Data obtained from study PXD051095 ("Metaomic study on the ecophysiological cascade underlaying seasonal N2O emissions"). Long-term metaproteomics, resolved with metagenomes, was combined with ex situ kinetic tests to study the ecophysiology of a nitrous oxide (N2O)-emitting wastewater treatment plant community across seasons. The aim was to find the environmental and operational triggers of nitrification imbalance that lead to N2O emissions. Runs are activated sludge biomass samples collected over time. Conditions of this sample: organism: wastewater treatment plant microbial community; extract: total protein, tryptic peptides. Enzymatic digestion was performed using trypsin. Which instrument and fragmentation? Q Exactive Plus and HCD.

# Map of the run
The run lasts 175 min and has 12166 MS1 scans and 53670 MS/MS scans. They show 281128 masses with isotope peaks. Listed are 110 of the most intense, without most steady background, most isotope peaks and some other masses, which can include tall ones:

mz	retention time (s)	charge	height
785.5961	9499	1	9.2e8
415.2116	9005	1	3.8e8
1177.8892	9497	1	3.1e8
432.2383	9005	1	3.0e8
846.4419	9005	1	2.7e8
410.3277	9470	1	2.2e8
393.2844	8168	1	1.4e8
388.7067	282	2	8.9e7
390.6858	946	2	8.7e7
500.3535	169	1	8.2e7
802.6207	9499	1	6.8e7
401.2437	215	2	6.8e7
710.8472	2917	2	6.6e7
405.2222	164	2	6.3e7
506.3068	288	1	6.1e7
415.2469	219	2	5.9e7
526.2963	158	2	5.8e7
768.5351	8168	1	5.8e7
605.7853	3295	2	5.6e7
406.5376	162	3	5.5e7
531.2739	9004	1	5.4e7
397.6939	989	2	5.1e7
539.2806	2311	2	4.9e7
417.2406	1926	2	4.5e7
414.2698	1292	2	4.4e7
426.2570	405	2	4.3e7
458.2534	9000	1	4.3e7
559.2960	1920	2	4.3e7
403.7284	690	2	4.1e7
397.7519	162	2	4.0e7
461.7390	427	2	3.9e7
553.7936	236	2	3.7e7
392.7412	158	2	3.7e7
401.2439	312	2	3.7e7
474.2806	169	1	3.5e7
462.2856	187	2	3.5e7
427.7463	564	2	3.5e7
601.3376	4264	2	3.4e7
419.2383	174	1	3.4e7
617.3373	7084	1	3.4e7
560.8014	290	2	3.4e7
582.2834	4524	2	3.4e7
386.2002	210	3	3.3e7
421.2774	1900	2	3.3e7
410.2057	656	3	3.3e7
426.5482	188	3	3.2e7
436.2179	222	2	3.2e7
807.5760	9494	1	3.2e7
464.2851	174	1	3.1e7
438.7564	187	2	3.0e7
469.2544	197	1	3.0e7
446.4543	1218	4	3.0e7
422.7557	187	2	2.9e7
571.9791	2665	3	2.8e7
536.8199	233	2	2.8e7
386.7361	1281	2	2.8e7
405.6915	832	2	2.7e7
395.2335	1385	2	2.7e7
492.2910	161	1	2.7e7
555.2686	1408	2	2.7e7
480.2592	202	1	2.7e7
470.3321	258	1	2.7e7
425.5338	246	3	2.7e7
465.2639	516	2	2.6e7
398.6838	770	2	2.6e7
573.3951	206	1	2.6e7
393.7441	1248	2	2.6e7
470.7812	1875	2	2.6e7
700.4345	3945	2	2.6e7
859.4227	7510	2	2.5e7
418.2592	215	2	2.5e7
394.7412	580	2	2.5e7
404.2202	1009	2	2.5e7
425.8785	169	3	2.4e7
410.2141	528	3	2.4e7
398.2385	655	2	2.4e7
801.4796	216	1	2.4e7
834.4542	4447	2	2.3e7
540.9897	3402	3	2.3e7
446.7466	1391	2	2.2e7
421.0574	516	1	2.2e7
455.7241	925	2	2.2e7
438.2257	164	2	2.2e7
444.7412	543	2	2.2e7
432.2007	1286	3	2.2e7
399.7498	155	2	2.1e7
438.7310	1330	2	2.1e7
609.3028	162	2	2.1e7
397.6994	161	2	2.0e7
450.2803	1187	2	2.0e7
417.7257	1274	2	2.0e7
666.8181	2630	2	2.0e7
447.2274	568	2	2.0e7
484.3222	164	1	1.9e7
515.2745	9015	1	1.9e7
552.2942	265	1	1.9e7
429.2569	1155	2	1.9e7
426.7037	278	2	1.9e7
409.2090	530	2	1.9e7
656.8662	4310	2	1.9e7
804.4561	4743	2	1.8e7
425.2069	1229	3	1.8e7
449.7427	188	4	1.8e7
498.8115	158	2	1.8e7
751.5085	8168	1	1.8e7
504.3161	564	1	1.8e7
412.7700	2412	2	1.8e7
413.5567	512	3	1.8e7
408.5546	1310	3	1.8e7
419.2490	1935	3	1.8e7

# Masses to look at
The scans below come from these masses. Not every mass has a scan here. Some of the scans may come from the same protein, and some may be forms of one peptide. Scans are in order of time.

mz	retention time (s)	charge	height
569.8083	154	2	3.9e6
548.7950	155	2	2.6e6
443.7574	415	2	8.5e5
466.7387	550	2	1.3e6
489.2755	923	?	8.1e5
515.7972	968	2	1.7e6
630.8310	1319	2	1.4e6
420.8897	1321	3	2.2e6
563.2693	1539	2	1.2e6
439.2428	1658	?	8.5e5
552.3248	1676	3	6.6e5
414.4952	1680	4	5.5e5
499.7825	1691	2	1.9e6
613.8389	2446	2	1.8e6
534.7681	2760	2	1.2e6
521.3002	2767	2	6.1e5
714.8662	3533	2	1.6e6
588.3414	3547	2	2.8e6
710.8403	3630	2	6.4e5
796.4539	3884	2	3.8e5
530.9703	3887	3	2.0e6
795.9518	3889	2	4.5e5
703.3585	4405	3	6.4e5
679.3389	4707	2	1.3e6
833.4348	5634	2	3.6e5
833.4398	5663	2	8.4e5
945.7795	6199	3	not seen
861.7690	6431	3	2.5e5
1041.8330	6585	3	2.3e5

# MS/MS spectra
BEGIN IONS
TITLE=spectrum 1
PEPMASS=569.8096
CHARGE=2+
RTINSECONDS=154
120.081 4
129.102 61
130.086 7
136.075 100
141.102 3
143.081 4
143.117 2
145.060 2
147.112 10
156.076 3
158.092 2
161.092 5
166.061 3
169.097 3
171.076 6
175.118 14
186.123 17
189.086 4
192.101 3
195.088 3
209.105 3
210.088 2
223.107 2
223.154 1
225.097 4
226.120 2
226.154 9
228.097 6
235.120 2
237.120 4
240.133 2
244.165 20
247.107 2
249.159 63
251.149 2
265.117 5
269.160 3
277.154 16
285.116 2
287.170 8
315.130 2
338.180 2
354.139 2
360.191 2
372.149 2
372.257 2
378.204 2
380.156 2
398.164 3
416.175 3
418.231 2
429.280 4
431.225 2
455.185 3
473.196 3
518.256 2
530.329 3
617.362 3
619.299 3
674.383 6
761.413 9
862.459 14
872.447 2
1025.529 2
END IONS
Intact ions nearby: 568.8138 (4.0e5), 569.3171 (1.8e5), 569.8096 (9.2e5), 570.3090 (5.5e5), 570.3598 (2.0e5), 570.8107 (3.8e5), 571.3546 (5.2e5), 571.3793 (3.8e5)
Top candidate: LYTSGSTGKPK
ID confidence: good
Close rivals: IYTSGSTGKPK [speculative]
I/L variants: identical fragment masses.
Assigned peaks (first sequence): 147.112 (y1) | 244.165 (y2) | 372.257 (y3) | 429.280 (y4) | 530.329 (y5) | 617.362 (y6) | 674.383 (y7) | 761.413 (y8) | 862.459 (y9) | 1025.529 (y10) | 277.154 (b2) | 378.204 (b3) | 129.102 (y1-H2O) | 130.086 (y1-NH3) | 226.154 (y2-H2O) | 360.191 (b3-H2O) | 249.159 (a2) | 145.060 (int(SG)) | 161.092 (int(TS-CO)) | 171.076 (int(TS-H2O)) | 186.123 (int(GK)) | 189.086 (int(TS)) | 247.107 (int(YT-H2O)) | 265.117 (int(YT)) | 269.160 (int(TGK-H2O)) | 287.170 (int(TGK)) | 136.075 (imm(Y))

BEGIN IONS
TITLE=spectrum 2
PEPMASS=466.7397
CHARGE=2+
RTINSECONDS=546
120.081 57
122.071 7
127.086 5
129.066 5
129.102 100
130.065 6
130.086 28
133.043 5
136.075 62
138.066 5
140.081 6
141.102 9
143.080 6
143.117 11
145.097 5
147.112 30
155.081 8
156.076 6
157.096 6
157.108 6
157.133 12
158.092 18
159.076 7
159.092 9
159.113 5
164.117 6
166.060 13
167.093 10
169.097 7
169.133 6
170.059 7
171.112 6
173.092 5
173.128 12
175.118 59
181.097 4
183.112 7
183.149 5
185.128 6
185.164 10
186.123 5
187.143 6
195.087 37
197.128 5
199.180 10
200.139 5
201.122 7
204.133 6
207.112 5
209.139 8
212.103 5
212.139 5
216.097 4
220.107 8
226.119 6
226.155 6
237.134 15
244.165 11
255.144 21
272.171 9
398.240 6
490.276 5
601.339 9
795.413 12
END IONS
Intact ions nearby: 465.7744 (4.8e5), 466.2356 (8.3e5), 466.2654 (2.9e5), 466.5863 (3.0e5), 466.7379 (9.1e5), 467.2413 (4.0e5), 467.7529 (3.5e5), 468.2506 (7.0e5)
Top candidate: HGTFFAPR
ID confidence: good
Assigned peaks: 175.118 (y1) | 272.171 (y2) | 490.276 (y4) | 795.413 (y7) | 195.087 (b2) | 157.108 (y1-H2O) | 158.092 (y1-NH3) | 255.144 (y2-NH3) | 167.093 (a2) | 120.081 (imm(F))

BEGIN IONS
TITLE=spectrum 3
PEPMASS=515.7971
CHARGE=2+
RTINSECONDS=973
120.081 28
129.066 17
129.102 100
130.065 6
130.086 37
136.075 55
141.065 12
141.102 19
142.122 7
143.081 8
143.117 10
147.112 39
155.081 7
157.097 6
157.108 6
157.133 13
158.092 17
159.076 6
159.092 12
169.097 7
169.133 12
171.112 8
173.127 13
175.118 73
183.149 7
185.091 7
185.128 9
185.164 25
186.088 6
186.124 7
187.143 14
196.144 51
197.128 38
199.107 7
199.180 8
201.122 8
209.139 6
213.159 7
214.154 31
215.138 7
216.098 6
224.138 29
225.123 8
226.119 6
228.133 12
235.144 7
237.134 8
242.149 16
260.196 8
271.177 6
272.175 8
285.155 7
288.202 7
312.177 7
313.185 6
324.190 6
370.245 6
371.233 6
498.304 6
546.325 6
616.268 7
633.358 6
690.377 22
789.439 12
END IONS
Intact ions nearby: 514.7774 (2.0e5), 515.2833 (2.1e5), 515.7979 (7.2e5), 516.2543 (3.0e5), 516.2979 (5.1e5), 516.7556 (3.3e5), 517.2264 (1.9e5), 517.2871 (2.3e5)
Top candidate: QLVGSGTQLK
ID confidence: good
Assigned peaks: 147.112 (y1) | 260.196 (y2) | 546.325 (y5) | 633.358 (y6) | 690.377 (y7) | 789.439 (y8) | 242.149 (b2) | 129.102 (y1-H2O) | 130.086 (y1-NH3) | 370.245 (y3-H2O) | 371.233 (y3-NH3) | 224.138 (b2-H2O) | 225.123 (b2-NH3) | 324.190 (b3-NH3) | 214.154 (a2)

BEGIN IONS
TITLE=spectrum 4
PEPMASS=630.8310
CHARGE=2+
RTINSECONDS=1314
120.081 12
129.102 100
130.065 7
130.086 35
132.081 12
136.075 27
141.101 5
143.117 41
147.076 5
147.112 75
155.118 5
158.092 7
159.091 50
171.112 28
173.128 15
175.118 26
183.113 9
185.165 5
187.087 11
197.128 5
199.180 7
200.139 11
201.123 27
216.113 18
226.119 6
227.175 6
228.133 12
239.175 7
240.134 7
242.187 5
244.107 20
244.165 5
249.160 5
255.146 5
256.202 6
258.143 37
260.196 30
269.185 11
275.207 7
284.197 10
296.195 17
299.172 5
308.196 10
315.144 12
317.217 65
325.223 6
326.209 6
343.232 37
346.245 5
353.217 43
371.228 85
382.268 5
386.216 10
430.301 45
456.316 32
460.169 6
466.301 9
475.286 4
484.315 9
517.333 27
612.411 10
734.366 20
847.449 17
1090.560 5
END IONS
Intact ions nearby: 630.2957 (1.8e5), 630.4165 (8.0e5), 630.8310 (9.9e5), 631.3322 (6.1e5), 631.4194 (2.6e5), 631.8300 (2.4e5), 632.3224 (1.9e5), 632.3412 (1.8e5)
Top candidate: VAGWLGSDEAKK
ID confidence: good
Assigned peaks: 147.112 (y1) | 275.207 (y2) | 346.245 (y3) | 475.286 (y4) | 734.366 (y7) | 847.449 (y8) | 1090.560 (y10) | 171.112 (b2) | 228.133 (b3) | 129.102 (y1-H2O) | 130.086 (y1-NH3) | 143.117 (a2) | 200.139 (a3) | 240.134 (int(LGS-H2O)) | 258.143 (int(LGS)) | 315.144 (int(AGW)) | 159.091 (imm(W))

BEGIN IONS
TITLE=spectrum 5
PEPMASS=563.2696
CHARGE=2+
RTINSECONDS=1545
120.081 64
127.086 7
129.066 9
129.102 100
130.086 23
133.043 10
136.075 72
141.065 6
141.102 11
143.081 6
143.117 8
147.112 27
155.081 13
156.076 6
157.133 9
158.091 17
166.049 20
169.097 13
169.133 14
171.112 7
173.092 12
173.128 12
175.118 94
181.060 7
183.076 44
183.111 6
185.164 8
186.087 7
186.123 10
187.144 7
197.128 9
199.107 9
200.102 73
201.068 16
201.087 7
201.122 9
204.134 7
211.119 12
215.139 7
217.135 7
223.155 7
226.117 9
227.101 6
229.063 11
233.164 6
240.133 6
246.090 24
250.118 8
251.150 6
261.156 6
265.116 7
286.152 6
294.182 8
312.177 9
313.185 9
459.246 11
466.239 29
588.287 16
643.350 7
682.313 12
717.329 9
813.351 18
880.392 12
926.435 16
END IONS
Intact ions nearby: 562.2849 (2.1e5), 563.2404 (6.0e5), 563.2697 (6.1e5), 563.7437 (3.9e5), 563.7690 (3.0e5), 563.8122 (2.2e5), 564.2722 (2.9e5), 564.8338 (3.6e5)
Top candidate: AQIMTDYQR
ID confidence: good
Assigned peaks: 175.118 (y1) | 466.239 (y3) | 682.313 (y5) | 813.351 (y6) | 926.435 (y7) | 200.102 (b2) | 313.185 (b3) | 158.091 (y1-NH3) | 286.152 (y2-NH3) | 183.076 (b2-NH3) | 136.075 (imm(Y))

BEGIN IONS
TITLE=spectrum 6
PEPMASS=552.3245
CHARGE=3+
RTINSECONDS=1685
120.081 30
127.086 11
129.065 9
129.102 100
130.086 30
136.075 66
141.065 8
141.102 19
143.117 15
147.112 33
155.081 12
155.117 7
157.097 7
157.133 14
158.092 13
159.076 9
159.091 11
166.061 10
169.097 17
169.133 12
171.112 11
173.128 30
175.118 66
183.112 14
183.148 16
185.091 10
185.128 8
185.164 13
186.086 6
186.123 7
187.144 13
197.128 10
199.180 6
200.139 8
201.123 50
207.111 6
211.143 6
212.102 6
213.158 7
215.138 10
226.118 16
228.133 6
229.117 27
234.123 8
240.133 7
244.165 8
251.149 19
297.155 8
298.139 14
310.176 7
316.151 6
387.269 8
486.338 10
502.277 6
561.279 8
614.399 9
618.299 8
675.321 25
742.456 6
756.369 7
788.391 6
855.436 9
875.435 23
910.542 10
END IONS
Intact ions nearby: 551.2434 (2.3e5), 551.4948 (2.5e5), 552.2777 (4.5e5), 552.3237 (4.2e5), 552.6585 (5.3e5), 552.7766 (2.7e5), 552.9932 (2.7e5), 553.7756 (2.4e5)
Top candidate: KYDKPIPAQQVIVR
ID confidence: good
Assigned peaks: 175.118 (y1) | 387.269 (y3) | 486.338 (y4) | 614.399 (y5) | 742.456 (y6) | 910.542 (y8) | 158.092 (y1-NH3) | 136.075 (imm(Y))

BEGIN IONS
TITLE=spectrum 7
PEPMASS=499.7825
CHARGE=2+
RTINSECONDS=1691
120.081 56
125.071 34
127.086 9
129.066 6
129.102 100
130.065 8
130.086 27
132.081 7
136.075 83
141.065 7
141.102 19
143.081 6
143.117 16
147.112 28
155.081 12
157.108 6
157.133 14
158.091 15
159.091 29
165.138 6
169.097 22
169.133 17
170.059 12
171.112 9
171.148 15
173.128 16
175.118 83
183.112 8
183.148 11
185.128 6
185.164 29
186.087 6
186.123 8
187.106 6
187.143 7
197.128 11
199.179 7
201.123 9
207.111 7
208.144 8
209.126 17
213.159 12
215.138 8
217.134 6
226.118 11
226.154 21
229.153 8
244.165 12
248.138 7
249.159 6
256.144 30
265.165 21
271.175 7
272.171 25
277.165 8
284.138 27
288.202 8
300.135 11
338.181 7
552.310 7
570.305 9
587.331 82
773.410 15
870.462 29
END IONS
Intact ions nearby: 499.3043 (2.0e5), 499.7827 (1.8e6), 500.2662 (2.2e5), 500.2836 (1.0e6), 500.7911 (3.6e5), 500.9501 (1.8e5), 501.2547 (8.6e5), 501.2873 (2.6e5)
Top candidate: KPWPAMIR
ID confidence: firm
Assigned peaks: 175.118 (y1) | 288.202 (y2) | 587.331 (y5) | 773.410 (y6) | 870.462 (y7) | 226.154 (b2) | 157.108 (y1-H2O) | 158.091 (y1-NH3) | 271.175 (y2-NH3) | 570.305 (y5-NH3) | 208.144 (b2-H2O) | 209.126 (b2-NH3) | 300.135 (int(PAM)) | 159.091 (imm(W))

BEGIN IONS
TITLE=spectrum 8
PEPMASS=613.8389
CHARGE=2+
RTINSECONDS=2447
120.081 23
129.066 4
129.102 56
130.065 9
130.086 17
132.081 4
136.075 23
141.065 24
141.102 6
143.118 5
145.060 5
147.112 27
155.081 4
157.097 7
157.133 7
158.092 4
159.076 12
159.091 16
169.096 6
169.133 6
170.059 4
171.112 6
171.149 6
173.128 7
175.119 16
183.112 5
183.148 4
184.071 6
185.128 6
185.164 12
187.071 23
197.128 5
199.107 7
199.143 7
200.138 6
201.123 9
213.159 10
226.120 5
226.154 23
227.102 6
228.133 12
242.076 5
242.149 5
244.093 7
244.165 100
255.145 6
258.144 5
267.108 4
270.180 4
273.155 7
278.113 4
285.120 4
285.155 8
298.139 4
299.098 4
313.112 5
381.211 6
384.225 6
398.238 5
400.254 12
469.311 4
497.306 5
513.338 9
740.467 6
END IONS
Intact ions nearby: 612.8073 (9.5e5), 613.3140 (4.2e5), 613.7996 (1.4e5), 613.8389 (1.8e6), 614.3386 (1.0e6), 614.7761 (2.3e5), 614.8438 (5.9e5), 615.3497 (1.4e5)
Top candidate: ADGSGVQVIGVPK
ID confidence: firm
Assigned peaks: 147.112 (y1) | 244.165 (y2) | 400.254 (y4) | 513.338 (y5) | 740.467 (y7) | 187.071 (b2) | 244.093 (b3) | 129.102 (y1-H2O) | 130.086 (y1-NH3) | 226.154 (y2-H2O) | 313.112 (b4-H2O) | 159.076 (a2) | 270.180 (int(VIG)) | 285.155 (int(GVQ)) | 384.225 (int(GVQV)) | 398.238 (int(QVIG))

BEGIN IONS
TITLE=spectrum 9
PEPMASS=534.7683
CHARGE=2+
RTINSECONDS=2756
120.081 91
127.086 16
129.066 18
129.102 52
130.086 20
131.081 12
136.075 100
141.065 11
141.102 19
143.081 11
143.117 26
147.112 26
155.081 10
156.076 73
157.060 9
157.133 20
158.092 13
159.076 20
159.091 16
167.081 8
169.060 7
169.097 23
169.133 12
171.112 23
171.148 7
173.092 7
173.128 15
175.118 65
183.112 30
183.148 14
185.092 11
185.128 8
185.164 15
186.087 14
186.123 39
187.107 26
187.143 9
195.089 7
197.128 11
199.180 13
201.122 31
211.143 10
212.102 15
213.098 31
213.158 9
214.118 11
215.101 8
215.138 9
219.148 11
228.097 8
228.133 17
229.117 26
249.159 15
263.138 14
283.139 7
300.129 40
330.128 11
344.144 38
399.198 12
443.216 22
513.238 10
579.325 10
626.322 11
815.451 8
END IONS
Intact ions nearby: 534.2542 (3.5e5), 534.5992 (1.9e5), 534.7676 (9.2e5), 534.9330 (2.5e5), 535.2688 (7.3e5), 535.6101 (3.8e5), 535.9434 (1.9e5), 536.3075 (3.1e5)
Top candidate: IDDVLNVSGH
ID confidence: firm
Assigned peaks: 156.076 (y1) | 213.098 (y2) | 300.129 (y3) | 399.198 (y4) | 513.238 (y5) | 626.322 (y6) | 229.117 (b2) | 344.144 (b3) | 443.216 (b4) | 195.089 (y2-H2O) | 201.122 (a2) | 330.128 (int(DDV))

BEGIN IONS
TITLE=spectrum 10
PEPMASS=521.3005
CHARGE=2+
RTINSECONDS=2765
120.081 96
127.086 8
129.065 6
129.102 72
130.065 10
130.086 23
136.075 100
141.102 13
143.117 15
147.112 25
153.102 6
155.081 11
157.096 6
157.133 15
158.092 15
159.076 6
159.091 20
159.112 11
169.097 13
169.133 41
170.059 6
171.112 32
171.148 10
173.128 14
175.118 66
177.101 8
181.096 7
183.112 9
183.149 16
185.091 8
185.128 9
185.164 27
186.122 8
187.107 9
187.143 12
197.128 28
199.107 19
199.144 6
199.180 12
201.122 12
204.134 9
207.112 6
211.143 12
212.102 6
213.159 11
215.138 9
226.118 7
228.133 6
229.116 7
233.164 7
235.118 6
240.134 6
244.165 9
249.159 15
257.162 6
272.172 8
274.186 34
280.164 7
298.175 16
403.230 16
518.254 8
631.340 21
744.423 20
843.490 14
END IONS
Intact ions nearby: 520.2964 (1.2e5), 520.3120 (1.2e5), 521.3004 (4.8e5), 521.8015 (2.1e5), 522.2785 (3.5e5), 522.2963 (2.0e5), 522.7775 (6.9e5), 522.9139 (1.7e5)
Top candidate: TPVILDEVR
ID confidence: firm
Assigned peaks: 175.118 (y1) | 274.186 (y2) | 403.230 (y3) | 518.254 (y4) | 631.340 (y5) | 744.423 (y6) | 843.490 (y7) | 199.107 (b2) | 298.175 (b3) | 158.092 (y1-NH3) | 257.162 (y2-NH3) | 181.096 (b2-H2O) | 280.164 (b3-H2O) | 171.112 (a2)

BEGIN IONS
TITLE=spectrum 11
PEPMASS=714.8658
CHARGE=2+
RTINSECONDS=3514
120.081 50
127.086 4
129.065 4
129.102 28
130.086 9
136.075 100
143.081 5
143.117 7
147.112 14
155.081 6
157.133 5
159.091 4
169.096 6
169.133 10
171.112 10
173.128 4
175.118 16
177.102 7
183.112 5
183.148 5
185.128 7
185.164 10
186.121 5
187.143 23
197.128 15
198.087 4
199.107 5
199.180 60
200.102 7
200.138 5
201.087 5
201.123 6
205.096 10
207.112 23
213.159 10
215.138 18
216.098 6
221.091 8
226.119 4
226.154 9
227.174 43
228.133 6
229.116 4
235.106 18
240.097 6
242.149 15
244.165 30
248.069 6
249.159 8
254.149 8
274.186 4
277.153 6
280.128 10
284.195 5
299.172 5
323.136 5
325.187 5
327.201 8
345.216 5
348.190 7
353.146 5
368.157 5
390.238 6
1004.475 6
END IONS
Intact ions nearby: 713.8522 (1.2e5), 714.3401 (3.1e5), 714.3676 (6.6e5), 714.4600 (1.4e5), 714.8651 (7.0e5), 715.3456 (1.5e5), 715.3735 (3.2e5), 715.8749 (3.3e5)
Top candidate: LLYAYAEC[Carbamidomethyl]TVPK isolated at M+1
ID confidence: tentative
Assigned peaks: 147.112 (y1) | 244.165 (y2) | 227.174 (b2) | 390.238 (b3) | 129.102 (y1-H2O) | 130.086 (y1-NH3) | 226.154 (y2-H2O) | 199.180 (a2) | 348.190 (int(LYA)) | 136.075 (imm(Y))

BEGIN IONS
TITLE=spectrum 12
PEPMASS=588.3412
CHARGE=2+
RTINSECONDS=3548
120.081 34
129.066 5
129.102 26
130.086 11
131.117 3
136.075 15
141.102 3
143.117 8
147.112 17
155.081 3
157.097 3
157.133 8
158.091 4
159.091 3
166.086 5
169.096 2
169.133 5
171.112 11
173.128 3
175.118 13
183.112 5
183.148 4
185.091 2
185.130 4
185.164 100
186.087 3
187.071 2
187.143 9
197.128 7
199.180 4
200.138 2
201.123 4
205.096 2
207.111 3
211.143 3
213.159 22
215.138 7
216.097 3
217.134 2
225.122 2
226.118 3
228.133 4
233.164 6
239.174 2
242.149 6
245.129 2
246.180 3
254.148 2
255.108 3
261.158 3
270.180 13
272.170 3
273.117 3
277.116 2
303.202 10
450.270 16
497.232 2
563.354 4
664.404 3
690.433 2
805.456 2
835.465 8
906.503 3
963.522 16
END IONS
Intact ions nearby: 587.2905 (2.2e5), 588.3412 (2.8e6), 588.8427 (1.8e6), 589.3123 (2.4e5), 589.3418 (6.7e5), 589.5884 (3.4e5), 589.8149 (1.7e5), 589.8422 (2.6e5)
Top candidate: VLGAGNTLFGVK
ID confidence: firm
Assigned peaks: 147.112 (y1) | 246.180 (y2) | 303.202 (y3) | 450.270 (y4) | 563.354 (y5) | 664.404 (y6) | 835.465 (y8) | 906.503 (y9) | 963.522 (y10) | 213.159 (b2) | 270.180 (b3) | 129.102 (y1-H2O) | 130.086 (y1-NH3) | 185.164 (a2) | 129.066 (int(GA)) | 143.117 (int(LG-CO)) | 157.097 (int(GV)) | 171.112 (int(LG)) | 186.087 (int(GAG)) | 187.143 (int(TL-CO)) | 197.128 (int(TL-H2O)) | 205.096 (int(FG)) | 215.138 (int(TL)) | 216.097 (int(NT)) | 233.164 (int(LF-CO)) | 242.149 (int(LGA)) | 255.108 (int(GNT-H2O)) | 261.158 (int(LF)) | 273.117 (int(GNT)) | 120.081 (imm(F))

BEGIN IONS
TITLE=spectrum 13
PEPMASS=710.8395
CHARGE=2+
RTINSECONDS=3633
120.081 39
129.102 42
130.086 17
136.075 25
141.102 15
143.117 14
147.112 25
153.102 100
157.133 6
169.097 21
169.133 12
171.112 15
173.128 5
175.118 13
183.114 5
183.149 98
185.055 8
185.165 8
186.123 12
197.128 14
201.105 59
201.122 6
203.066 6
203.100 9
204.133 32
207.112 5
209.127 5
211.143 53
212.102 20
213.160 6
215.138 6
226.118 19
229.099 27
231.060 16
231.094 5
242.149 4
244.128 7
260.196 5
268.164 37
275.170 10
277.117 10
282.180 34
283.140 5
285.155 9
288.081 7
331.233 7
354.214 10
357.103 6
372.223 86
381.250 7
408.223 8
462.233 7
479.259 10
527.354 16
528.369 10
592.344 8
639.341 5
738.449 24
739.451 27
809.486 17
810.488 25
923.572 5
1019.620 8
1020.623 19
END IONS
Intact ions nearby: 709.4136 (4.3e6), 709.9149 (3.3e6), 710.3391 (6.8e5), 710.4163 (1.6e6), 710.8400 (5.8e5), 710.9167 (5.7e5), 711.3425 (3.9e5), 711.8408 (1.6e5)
Top candidate: DDGSFEIQGVPAGK isolated at M+1
ID confidence: good
Assigned peaks: 147.112 (y1) | 204.133 (y2) | 275.170 (y3) | 372.223 (y4) | 231.060 (b2) | 288.081 (b3) | 129.102 (y1-H2O) | 130.086 (y1-NH3) | 186.123 (y2-H2O) | 354.214 (y4-H2O) | 639.341 (y7-NH3) | 357.103 (b4-H2O) | 203.066 (a2) | 226.118 (int(PAG)) | 268.164 (int(VPA)) | 285.155 (int(QGV)) | 120.081 (imm(F))

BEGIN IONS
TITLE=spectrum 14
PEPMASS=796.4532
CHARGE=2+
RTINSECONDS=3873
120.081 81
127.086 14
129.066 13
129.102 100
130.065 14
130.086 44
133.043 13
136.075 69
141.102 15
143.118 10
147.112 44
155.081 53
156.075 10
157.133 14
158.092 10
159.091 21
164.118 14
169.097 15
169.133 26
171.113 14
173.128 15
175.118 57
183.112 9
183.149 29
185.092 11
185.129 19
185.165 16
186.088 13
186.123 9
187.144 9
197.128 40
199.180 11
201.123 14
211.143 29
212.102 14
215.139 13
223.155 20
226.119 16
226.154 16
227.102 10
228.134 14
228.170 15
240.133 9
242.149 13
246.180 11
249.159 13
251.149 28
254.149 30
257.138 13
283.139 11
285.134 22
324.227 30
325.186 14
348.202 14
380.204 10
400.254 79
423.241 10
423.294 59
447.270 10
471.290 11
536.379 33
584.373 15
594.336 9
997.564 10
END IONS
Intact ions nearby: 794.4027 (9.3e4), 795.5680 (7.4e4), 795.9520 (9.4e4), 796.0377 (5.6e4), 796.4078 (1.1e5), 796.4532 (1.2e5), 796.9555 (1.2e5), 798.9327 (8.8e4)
Top candidate: VPLHFINADIAPGVK isolated at M+1
ID confidence: firm
Assigned peaks: 147.112 (y1) | 246.180 (y2) | 400.254 (y4) | 471.290 (y5) | 584.373 (y6) | 997.564 (y10) | 197.128 (b2) | 447.270 (b4) | 594.336 (b5) | 129.102 (y1-H2O) | 130.086 (y1-NH3) | 228.170 (y2-H2O) | 169.133 (a2) | 226.119 (int(APG)) | 254.149 (int(PGV)) | 325.186 (int(APGV)) | 348.202 (int(PLH)) | 120.081 (imm(F))

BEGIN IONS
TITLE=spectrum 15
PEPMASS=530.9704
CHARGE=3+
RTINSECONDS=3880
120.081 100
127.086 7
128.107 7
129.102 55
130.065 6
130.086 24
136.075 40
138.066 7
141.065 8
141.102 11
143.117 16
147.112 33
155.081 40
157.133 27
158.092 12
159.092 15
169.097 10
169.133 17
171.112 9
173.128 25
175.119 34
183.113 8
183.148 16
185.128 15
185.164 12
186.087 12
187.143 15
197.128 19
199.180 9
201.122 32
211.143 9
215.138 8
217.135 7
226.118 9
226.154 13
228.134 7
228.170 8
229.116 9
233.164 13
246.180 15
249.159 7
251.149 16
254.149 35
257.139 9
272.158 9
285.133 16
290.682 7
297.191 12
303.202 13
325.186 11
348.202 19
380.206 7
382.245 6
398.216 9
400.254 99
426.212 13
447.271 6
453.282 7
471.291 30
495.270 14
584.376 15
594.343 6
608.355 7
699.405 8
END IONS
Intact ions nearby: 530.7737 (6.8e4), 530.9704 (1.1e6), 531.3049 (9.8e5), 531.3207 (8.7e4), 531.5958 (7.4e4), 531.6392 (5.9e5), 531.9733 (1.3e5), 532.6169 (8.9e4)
Top candidate: VPLHFINADIAPGVK
ID confidence: firm
Assigned peaks: 147.112 (y1) | 246.180 (y2) | 303.202 (y3) | 400.254 (y4) | 471.291 (y5) | 584.376 (y6) | 699.405 (y7) | 197.128 (b2) | 447.271 (b4) | 594.343 (b5) | 129.102 (y1-H2O) | 130.086 (y1-NH3) | 228.170 (y2-H2O) | 382.245 (y4-H2O) | 169.133 (a2) | 226.118 (int(APG)) | 254.149 (int(PGV)) | 325.186 (int(APGV)) | 348.202 (int(PLH)) | 398.216 (int(LHF)) | 495.270 (int(PLHF)) | 608.355 (int(PLHFI)) | 120.081 (imm(F))

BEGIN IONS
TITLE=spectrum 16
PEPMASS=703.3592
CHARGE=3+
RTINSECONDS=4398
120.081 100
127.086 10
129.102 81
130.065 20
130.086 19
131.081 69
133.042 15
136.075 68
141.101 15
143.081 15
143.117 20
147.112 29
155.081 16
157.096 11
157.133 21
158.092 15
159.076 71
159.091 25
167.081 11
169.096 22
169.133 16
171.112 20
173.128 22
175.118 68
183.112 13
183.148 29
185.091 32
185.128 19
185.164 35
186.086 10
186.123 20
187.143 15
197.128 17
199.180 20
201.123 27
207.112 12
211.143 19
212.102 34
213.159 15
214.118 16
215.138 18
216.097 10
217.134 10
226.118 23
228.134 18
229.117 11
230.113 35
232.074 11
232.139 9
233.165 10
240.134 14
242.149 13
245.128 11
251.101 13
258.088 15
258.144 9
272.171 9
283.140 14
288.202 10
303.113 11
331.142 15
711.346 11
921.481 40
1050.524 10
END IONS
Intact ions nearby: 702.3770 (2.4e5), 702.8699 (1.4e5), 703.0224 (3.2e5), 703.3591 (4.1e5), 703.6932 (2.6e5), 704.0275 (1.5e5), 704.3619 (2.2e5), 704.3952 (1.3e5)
Top candidate: SAAAC[Carbamidomethyl]AVALNKEPIIEYMR isolated at M+1
ID confidence: good
Assigned peaks: 175.118 (y1) | 711.346 (y5) | 921.481 (y7) | 1050.524 (y8) | 159.076 (b2) | 230.113 (b3) | 158.092 (y1-NH3) | 212.102 (b3-H2O) | 283.140 (b4-H2O) | 131.081 (a2) | 214.118 (int(AAA)) | 242.149 (int(AVA)) | 303.113 (int(AAC[Carbamidomethyl])) | 331.142 (int(C[Carbamidomethyl]AV)) | 133.042 (imm(C(cam))) | 136.075 (imm(Y))

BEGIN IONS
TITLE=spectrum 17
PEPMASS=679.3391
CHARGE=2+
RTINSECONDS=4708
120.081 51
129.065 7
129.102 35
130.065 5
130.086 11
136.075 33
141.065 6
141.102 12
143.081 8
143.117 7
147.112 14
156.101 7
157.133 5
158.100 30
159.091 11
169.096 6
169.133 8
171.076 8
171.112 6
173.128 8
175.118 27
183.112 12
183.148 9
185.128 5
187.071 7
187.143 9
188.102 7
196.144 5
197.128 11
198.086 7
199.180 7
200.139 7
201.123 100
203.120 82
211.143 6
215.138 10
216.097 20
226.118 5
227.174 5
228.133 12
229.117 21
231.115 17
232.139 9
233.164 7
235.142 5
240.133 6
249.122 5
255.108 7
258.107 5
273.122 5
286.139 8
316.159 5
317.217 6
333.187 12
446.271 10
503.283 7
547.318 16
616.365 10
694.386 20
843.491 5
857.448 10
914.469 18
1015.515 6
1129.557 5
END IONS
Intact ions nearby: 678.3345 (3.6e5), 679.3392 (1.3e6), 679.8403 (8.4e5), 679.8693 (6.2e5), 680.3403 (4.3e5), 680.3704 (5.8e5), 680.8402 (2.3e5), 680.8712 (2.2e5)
Top candidate: DINTGYFTITGR
ID confidence: firm
Assigned peaks: 175.118 (y1) | 232.139 (y2) | 333.187 (y3) | 446.271 (y4) | 547.318 (y5) | 694.386 (y6) | 857.448 (y7) | 914.469 (y8) | 1015.515 (y9) | 1129.557 (y10) | 229.117 (b2) | 316.159 (y3-NH3) | 201.123 (a2) | 187.143 (int(TI-CO)) | 188.102 (int(NT-CO)) | 197.128 (int(TI-H2O)) | 198.086 (int(NT-H2O)) | 200.139 (int(IN-CO)) | 215.138 (int(TI)) | 216.097 (int(NT)) | 228.133 (int(IN)) | 249.122 (int(FT)) | 120.081 (imm(F)) | 136.075 (imm(Y))

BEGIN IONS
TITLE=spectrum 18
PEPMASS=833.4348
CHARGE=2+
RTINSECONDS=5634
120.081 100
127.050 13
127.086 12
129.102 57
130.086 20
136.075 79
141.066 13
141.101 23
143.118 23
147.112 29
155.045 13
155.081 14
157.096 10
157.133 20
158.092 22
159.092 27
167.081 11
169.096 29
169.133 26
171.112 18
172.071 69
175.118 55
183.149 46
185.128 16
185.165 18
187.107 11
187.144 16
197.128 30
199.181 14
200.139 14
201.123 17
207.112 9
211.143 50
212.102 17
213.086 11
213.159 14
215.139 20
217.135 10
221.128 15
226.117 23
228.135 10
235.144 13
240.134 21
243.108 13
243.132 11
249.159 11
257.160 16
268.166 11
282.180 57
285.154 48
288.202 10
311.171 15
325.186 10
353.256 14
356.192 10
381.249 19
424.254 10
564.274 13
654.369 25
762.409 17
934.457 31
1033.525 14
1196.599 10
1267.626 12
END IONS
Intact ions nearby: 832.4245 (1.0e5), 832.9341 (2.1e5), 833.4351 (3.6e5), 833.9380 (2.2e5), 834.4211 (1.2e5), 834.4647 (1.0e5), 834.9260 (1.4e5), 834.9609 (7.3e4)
Top candidate: GNLIAYVGDVVGTGSSR isolated at M+1
ID confidence: firm
Assigned peaks: 175.118 (y1) | 564.274 (y6) | 762.409 (y8) | 934.457 (y10) | 1033.525 (y11) | 1196.599 (y12) | 1267.626 (y13) | 172.071 (b2) | 285.154 (b3) | 158.092 (y1-NH3) | 155.045 (b2-NH3) | 257.160 (a3) | 136.075 (imm(Y))

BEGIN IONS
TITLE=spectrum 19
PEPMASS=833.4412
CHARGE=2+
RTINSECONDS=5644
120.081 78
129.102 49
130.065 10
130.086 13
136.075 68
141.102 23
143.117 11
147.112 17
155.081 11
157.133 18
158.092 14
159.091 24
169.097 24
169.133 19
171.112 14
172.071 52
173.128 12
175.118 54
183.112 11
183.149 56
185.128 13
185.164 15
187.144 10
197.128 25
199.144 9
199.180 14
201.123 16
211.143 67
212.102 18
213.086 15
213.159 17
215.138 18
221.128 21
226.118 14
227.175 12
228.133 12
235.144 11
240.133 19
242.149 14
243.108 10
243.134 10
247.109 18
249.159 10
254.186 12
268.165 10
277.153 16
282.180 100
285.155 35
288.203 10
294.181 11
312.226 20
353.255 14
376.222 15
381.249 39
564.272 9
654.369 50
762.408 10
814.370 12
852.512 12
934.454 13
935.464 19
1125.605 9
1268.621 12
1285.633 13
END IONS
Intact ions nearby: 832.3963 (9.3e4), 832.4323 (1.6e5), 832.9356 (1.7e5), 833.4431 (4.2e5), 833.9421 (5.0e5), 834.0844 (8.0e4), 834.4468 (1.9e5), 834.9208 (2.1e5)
Top candidate: GNLIAYVGDVVGTGSSR isolated at M+1
ID confidence: speculative
Assigned peaks: 175.118 (y1) | 564.272 (y6) | 762.408 (y8) | 934.454 (y10) | 172.071 (b2) | 285.155 (b3) | 158.092 (y1-NH3) | 136.075 (imm(Y)) | 935.464 (y10 isotope)

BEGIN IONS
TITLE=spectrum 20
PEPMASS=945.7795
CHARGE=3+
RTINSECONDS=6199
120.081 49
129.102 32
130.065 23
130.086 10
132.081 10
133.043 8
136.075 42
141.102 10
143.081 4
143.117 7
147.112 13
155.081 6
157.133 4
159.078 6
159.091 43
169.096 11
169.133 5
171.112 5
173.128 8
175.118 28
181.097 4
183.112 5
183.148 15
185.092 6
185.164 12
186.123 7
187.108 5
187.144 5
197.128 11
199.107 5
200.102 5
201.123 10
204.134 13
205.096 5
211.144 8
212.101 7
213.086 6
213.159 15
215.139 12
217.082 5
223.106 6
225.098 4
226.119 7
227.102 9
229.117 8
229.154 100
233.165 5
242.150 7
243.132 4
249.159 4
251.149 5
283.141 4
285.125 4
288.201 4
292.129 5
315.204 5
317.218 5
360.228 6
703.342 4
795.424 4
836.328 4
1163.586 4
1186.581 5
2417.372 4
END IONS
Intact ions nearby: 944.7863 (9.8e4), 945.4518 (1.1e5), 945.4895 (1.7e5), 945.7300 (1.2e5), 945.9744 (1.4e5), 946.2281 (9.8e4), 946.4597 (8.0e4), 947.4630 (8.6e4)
Top candidate: no confident match

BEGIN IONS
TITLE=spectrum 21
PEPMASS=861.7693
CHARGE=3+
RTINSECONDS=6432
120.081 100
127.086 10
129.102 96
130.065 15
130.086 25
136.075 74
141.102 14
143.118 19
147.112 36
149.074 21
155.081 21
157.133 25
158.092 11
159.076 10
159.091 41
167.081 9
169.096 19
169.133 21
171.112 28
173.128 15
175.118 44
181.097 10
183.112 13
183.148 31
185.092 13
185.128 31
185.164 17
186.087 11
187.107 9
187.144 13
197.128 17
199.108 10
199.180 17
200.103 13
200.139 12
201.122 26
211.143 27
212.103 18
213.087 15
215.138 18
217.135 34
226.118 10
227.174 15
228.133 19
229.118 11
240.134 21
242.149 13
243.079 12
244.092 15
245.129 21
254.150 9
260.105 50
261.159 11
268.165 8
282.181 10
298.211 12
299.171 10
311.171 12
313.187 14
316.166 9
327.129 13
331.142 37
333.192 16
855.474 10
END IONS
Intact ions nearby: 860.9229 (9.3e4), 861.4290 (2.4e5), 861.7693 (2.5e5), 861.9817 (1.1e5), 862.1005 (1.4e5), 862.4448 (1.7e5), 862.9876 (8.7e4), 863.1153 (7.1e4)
Top candidate: MQALLAEKPTSNDYLALDQFWK isolated at M+1
ID confidence: tentative
Assigned peaks: 147.112 (y1) | 333.192 (y2) | 260.105 (b2) | 331.142 (b3) | 129.102 (y1-H2O) | 130.086 (y1-NH3) | 316.166 (y2-NH3) | 243.079 (b2-NH3) | 298.211 (int(ALL)) | 313.187 (int(QAL)) | 120.081 (imm(F)) | 136.075 (imm(Y)) | 159.091 (imm(W))

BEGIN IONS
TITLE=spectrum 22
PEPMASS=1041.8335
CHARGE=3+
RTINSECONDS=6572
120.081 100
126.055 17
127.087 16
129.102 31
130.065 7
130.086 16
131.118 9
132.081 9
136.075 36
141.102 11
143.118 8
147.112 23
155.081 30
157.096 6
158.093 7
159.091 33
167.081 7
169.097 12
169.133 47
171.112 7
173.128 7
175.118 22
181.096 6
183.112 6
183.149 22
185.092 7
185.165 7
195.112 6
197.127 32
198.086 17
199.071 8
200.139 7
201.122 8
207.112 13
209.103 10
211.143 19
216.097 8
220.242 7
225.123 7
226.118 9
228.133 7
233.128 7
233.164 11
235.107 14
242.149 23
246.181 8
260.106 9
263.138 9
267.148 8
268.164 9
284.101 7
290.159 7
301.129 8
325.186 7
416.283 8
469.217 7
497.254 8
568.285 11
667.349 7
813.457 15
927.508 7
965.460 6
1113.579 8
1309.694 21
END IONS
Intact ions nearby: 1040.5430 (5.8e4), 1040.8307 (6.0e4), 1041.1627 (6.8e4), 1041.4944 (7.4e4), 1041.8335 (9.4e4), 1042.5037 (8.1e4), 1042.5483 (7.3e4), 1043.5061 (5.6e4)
Top candidate: LQC[Carbamidomethyl]DQHEFMQSFFLPVWNPYHAVVK isolated at M+3
ID confidence: good
Assigned peaks: 147.112 (y1) | 246.181 (y2) | 173.128 (y3++) | 416.283 (y4) | 813.457 (y7) | 927.508 (y8) | 1113.579 (y9) | 1309.694 (y11) | 242.149 (b2) | 129.102 (y1-H2O) | 130.086 (y1-NH3) | 225.123 (b2-NH3) | 469.217 (int(PYHA)) | 568.285 (int(PYHAV)) | 667.349 (int(PYHAVV)) | 120.081 (imm(F)) | 136.075 (imm(Y)) | 159.091 (imm(W))

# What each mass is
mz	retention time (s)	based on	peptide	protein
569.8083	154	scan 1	LYTSGSTGKPK	acs
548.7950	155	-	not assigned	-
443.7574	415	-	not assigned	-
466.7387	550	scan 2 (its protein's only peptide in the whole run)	HGTFFAPR	L-glutamate gamma-semialdehyde dehydrogenase (A0A5S4EIF2) (rests on one peptide)
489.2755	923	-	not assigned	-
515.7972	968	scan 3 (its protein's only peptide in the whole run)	QLVGSGTQLK	siaP (rests on one peptide)
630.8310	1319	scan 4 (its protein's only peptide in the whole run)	VAGWLGSDEAKK	ppa (rests on one peptide)
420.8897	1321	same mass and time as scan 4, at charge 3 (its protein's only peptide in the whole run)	VAGWLGSDEAKK	ppa (rests on one peptide)
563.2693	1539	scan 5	AQIMTDYQR	rpsO
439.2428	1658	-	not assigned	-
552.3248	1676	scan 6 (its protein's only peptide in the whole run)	KYDKPIPAQQVIVR	Glycine zipper 2TM domain-containing protein (A0A6A7RZR2) (rests on one peptide)
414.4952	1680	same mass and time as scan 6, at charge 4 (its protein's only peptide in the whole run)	KYDKPIPAQQVIVR	Glycine zipper 2TM domain-containing protein (A0A6A7RZR2) (rests on one peptide)
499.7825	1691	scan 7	KPWPAMIR	a variant or close relative of acs
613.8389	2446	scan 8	ADGSGVQVIGVPK	pfp
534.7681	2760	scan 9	IDDVLNVSGH	acs
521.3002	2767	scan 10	TPVILDEVR	Aconitate hydratase B (A0A5S4EQ30)
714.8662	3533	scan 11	LLYAYAEC[Carbamidomethyl]TVPK isolated at M+1 (only a guess)	Propionyl-CoA carboxylase beta chain (A0A5S4EMJ3), if the peptide is right
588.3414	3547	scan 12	VLGAGNTLFGVK	pfp
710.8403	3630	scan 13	DDGSFEIQGVPAGK isolated at M+1	Rhamnogalacturonan lyase domain-containing protein (D8PIA9)
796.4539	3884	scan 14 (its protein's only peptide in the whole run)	VPLHFINADIAPGVK isolated at M+1	rplY (rests on one peptide)
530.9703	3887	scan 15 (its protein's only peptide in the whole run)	VPLHFINADIAPGVK	rplY (rests on one peptide)
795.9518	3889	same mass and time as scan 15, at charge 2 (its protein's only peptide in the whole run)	VPLHFINADIAPGVK	rplY (rests on one peptide)
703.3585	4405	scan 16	SAAAC[Carbamidomethyl]AVALNKEPIIEYMR isolated at M+1	Aconitate hydratase B (A0A5S4EQ30)
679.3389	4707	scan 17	DINTGYFTITGR	acs
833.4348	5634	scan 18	GNLIAYVGDVVGTGSSR isolated at M+1	Aconitate hydratase B (A0A5S4EQ30)
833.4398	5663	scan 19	GNLIAYVGDVVGTGSSR isolated at M+1 (only a guess)	Aconitate hydratase B (A0A5S4EQ30), if the peptide is right
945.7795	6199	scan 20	not assigned	-
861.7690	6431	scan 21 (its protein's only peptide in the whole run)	MQALLAEKPTSNDYLALDQFWK isolated at M+1 (only a guess)	Uncharacterized protein (A0ABM8QLM9), if the peptide is right (rests on one peptide)
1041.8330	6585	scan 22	LQC[Carbamidomethyl]DQHEFMQSFFLPVWNPYHAVVK isolated at M+3	Rhamnogalacturonan lyase domain-containing protein (D8PIA9)

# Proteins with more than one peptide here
- Scans 1, 7, 9 and 17: 4 peptides of Acetyl-coenzyme A synthetase (acs, A0A6A7RRR3, Candidatus Accumulibacter) or of its close relatives.
- Scans 8 and 12: 2 peptides of Pyrophosphate--fructose 6-phosphate 1-phosphotransferase (pfp, A0A080LTU9, Candidatus Accumulibacter). These scans cover residues 112-123 and 207-219 of its 568 residues.
- Scans 10, 16 and 18: 3 peptides of Aconitate hydratase B (ACCUM_2991, A0A5S4EQ30, Candidatus Accumulibacter). These scans cover residues 229-245, 333-341 and 611-629 of its 868 residues. Scan 19 may belong here too.
- Scans 13 and 22: 2 peptides of Rhamnogalacturonan lyase domain-containing protein (NIDE3308, D8PIA9, Nitrospira defluvii). These scans cover residues 192-230 of its 265 residues.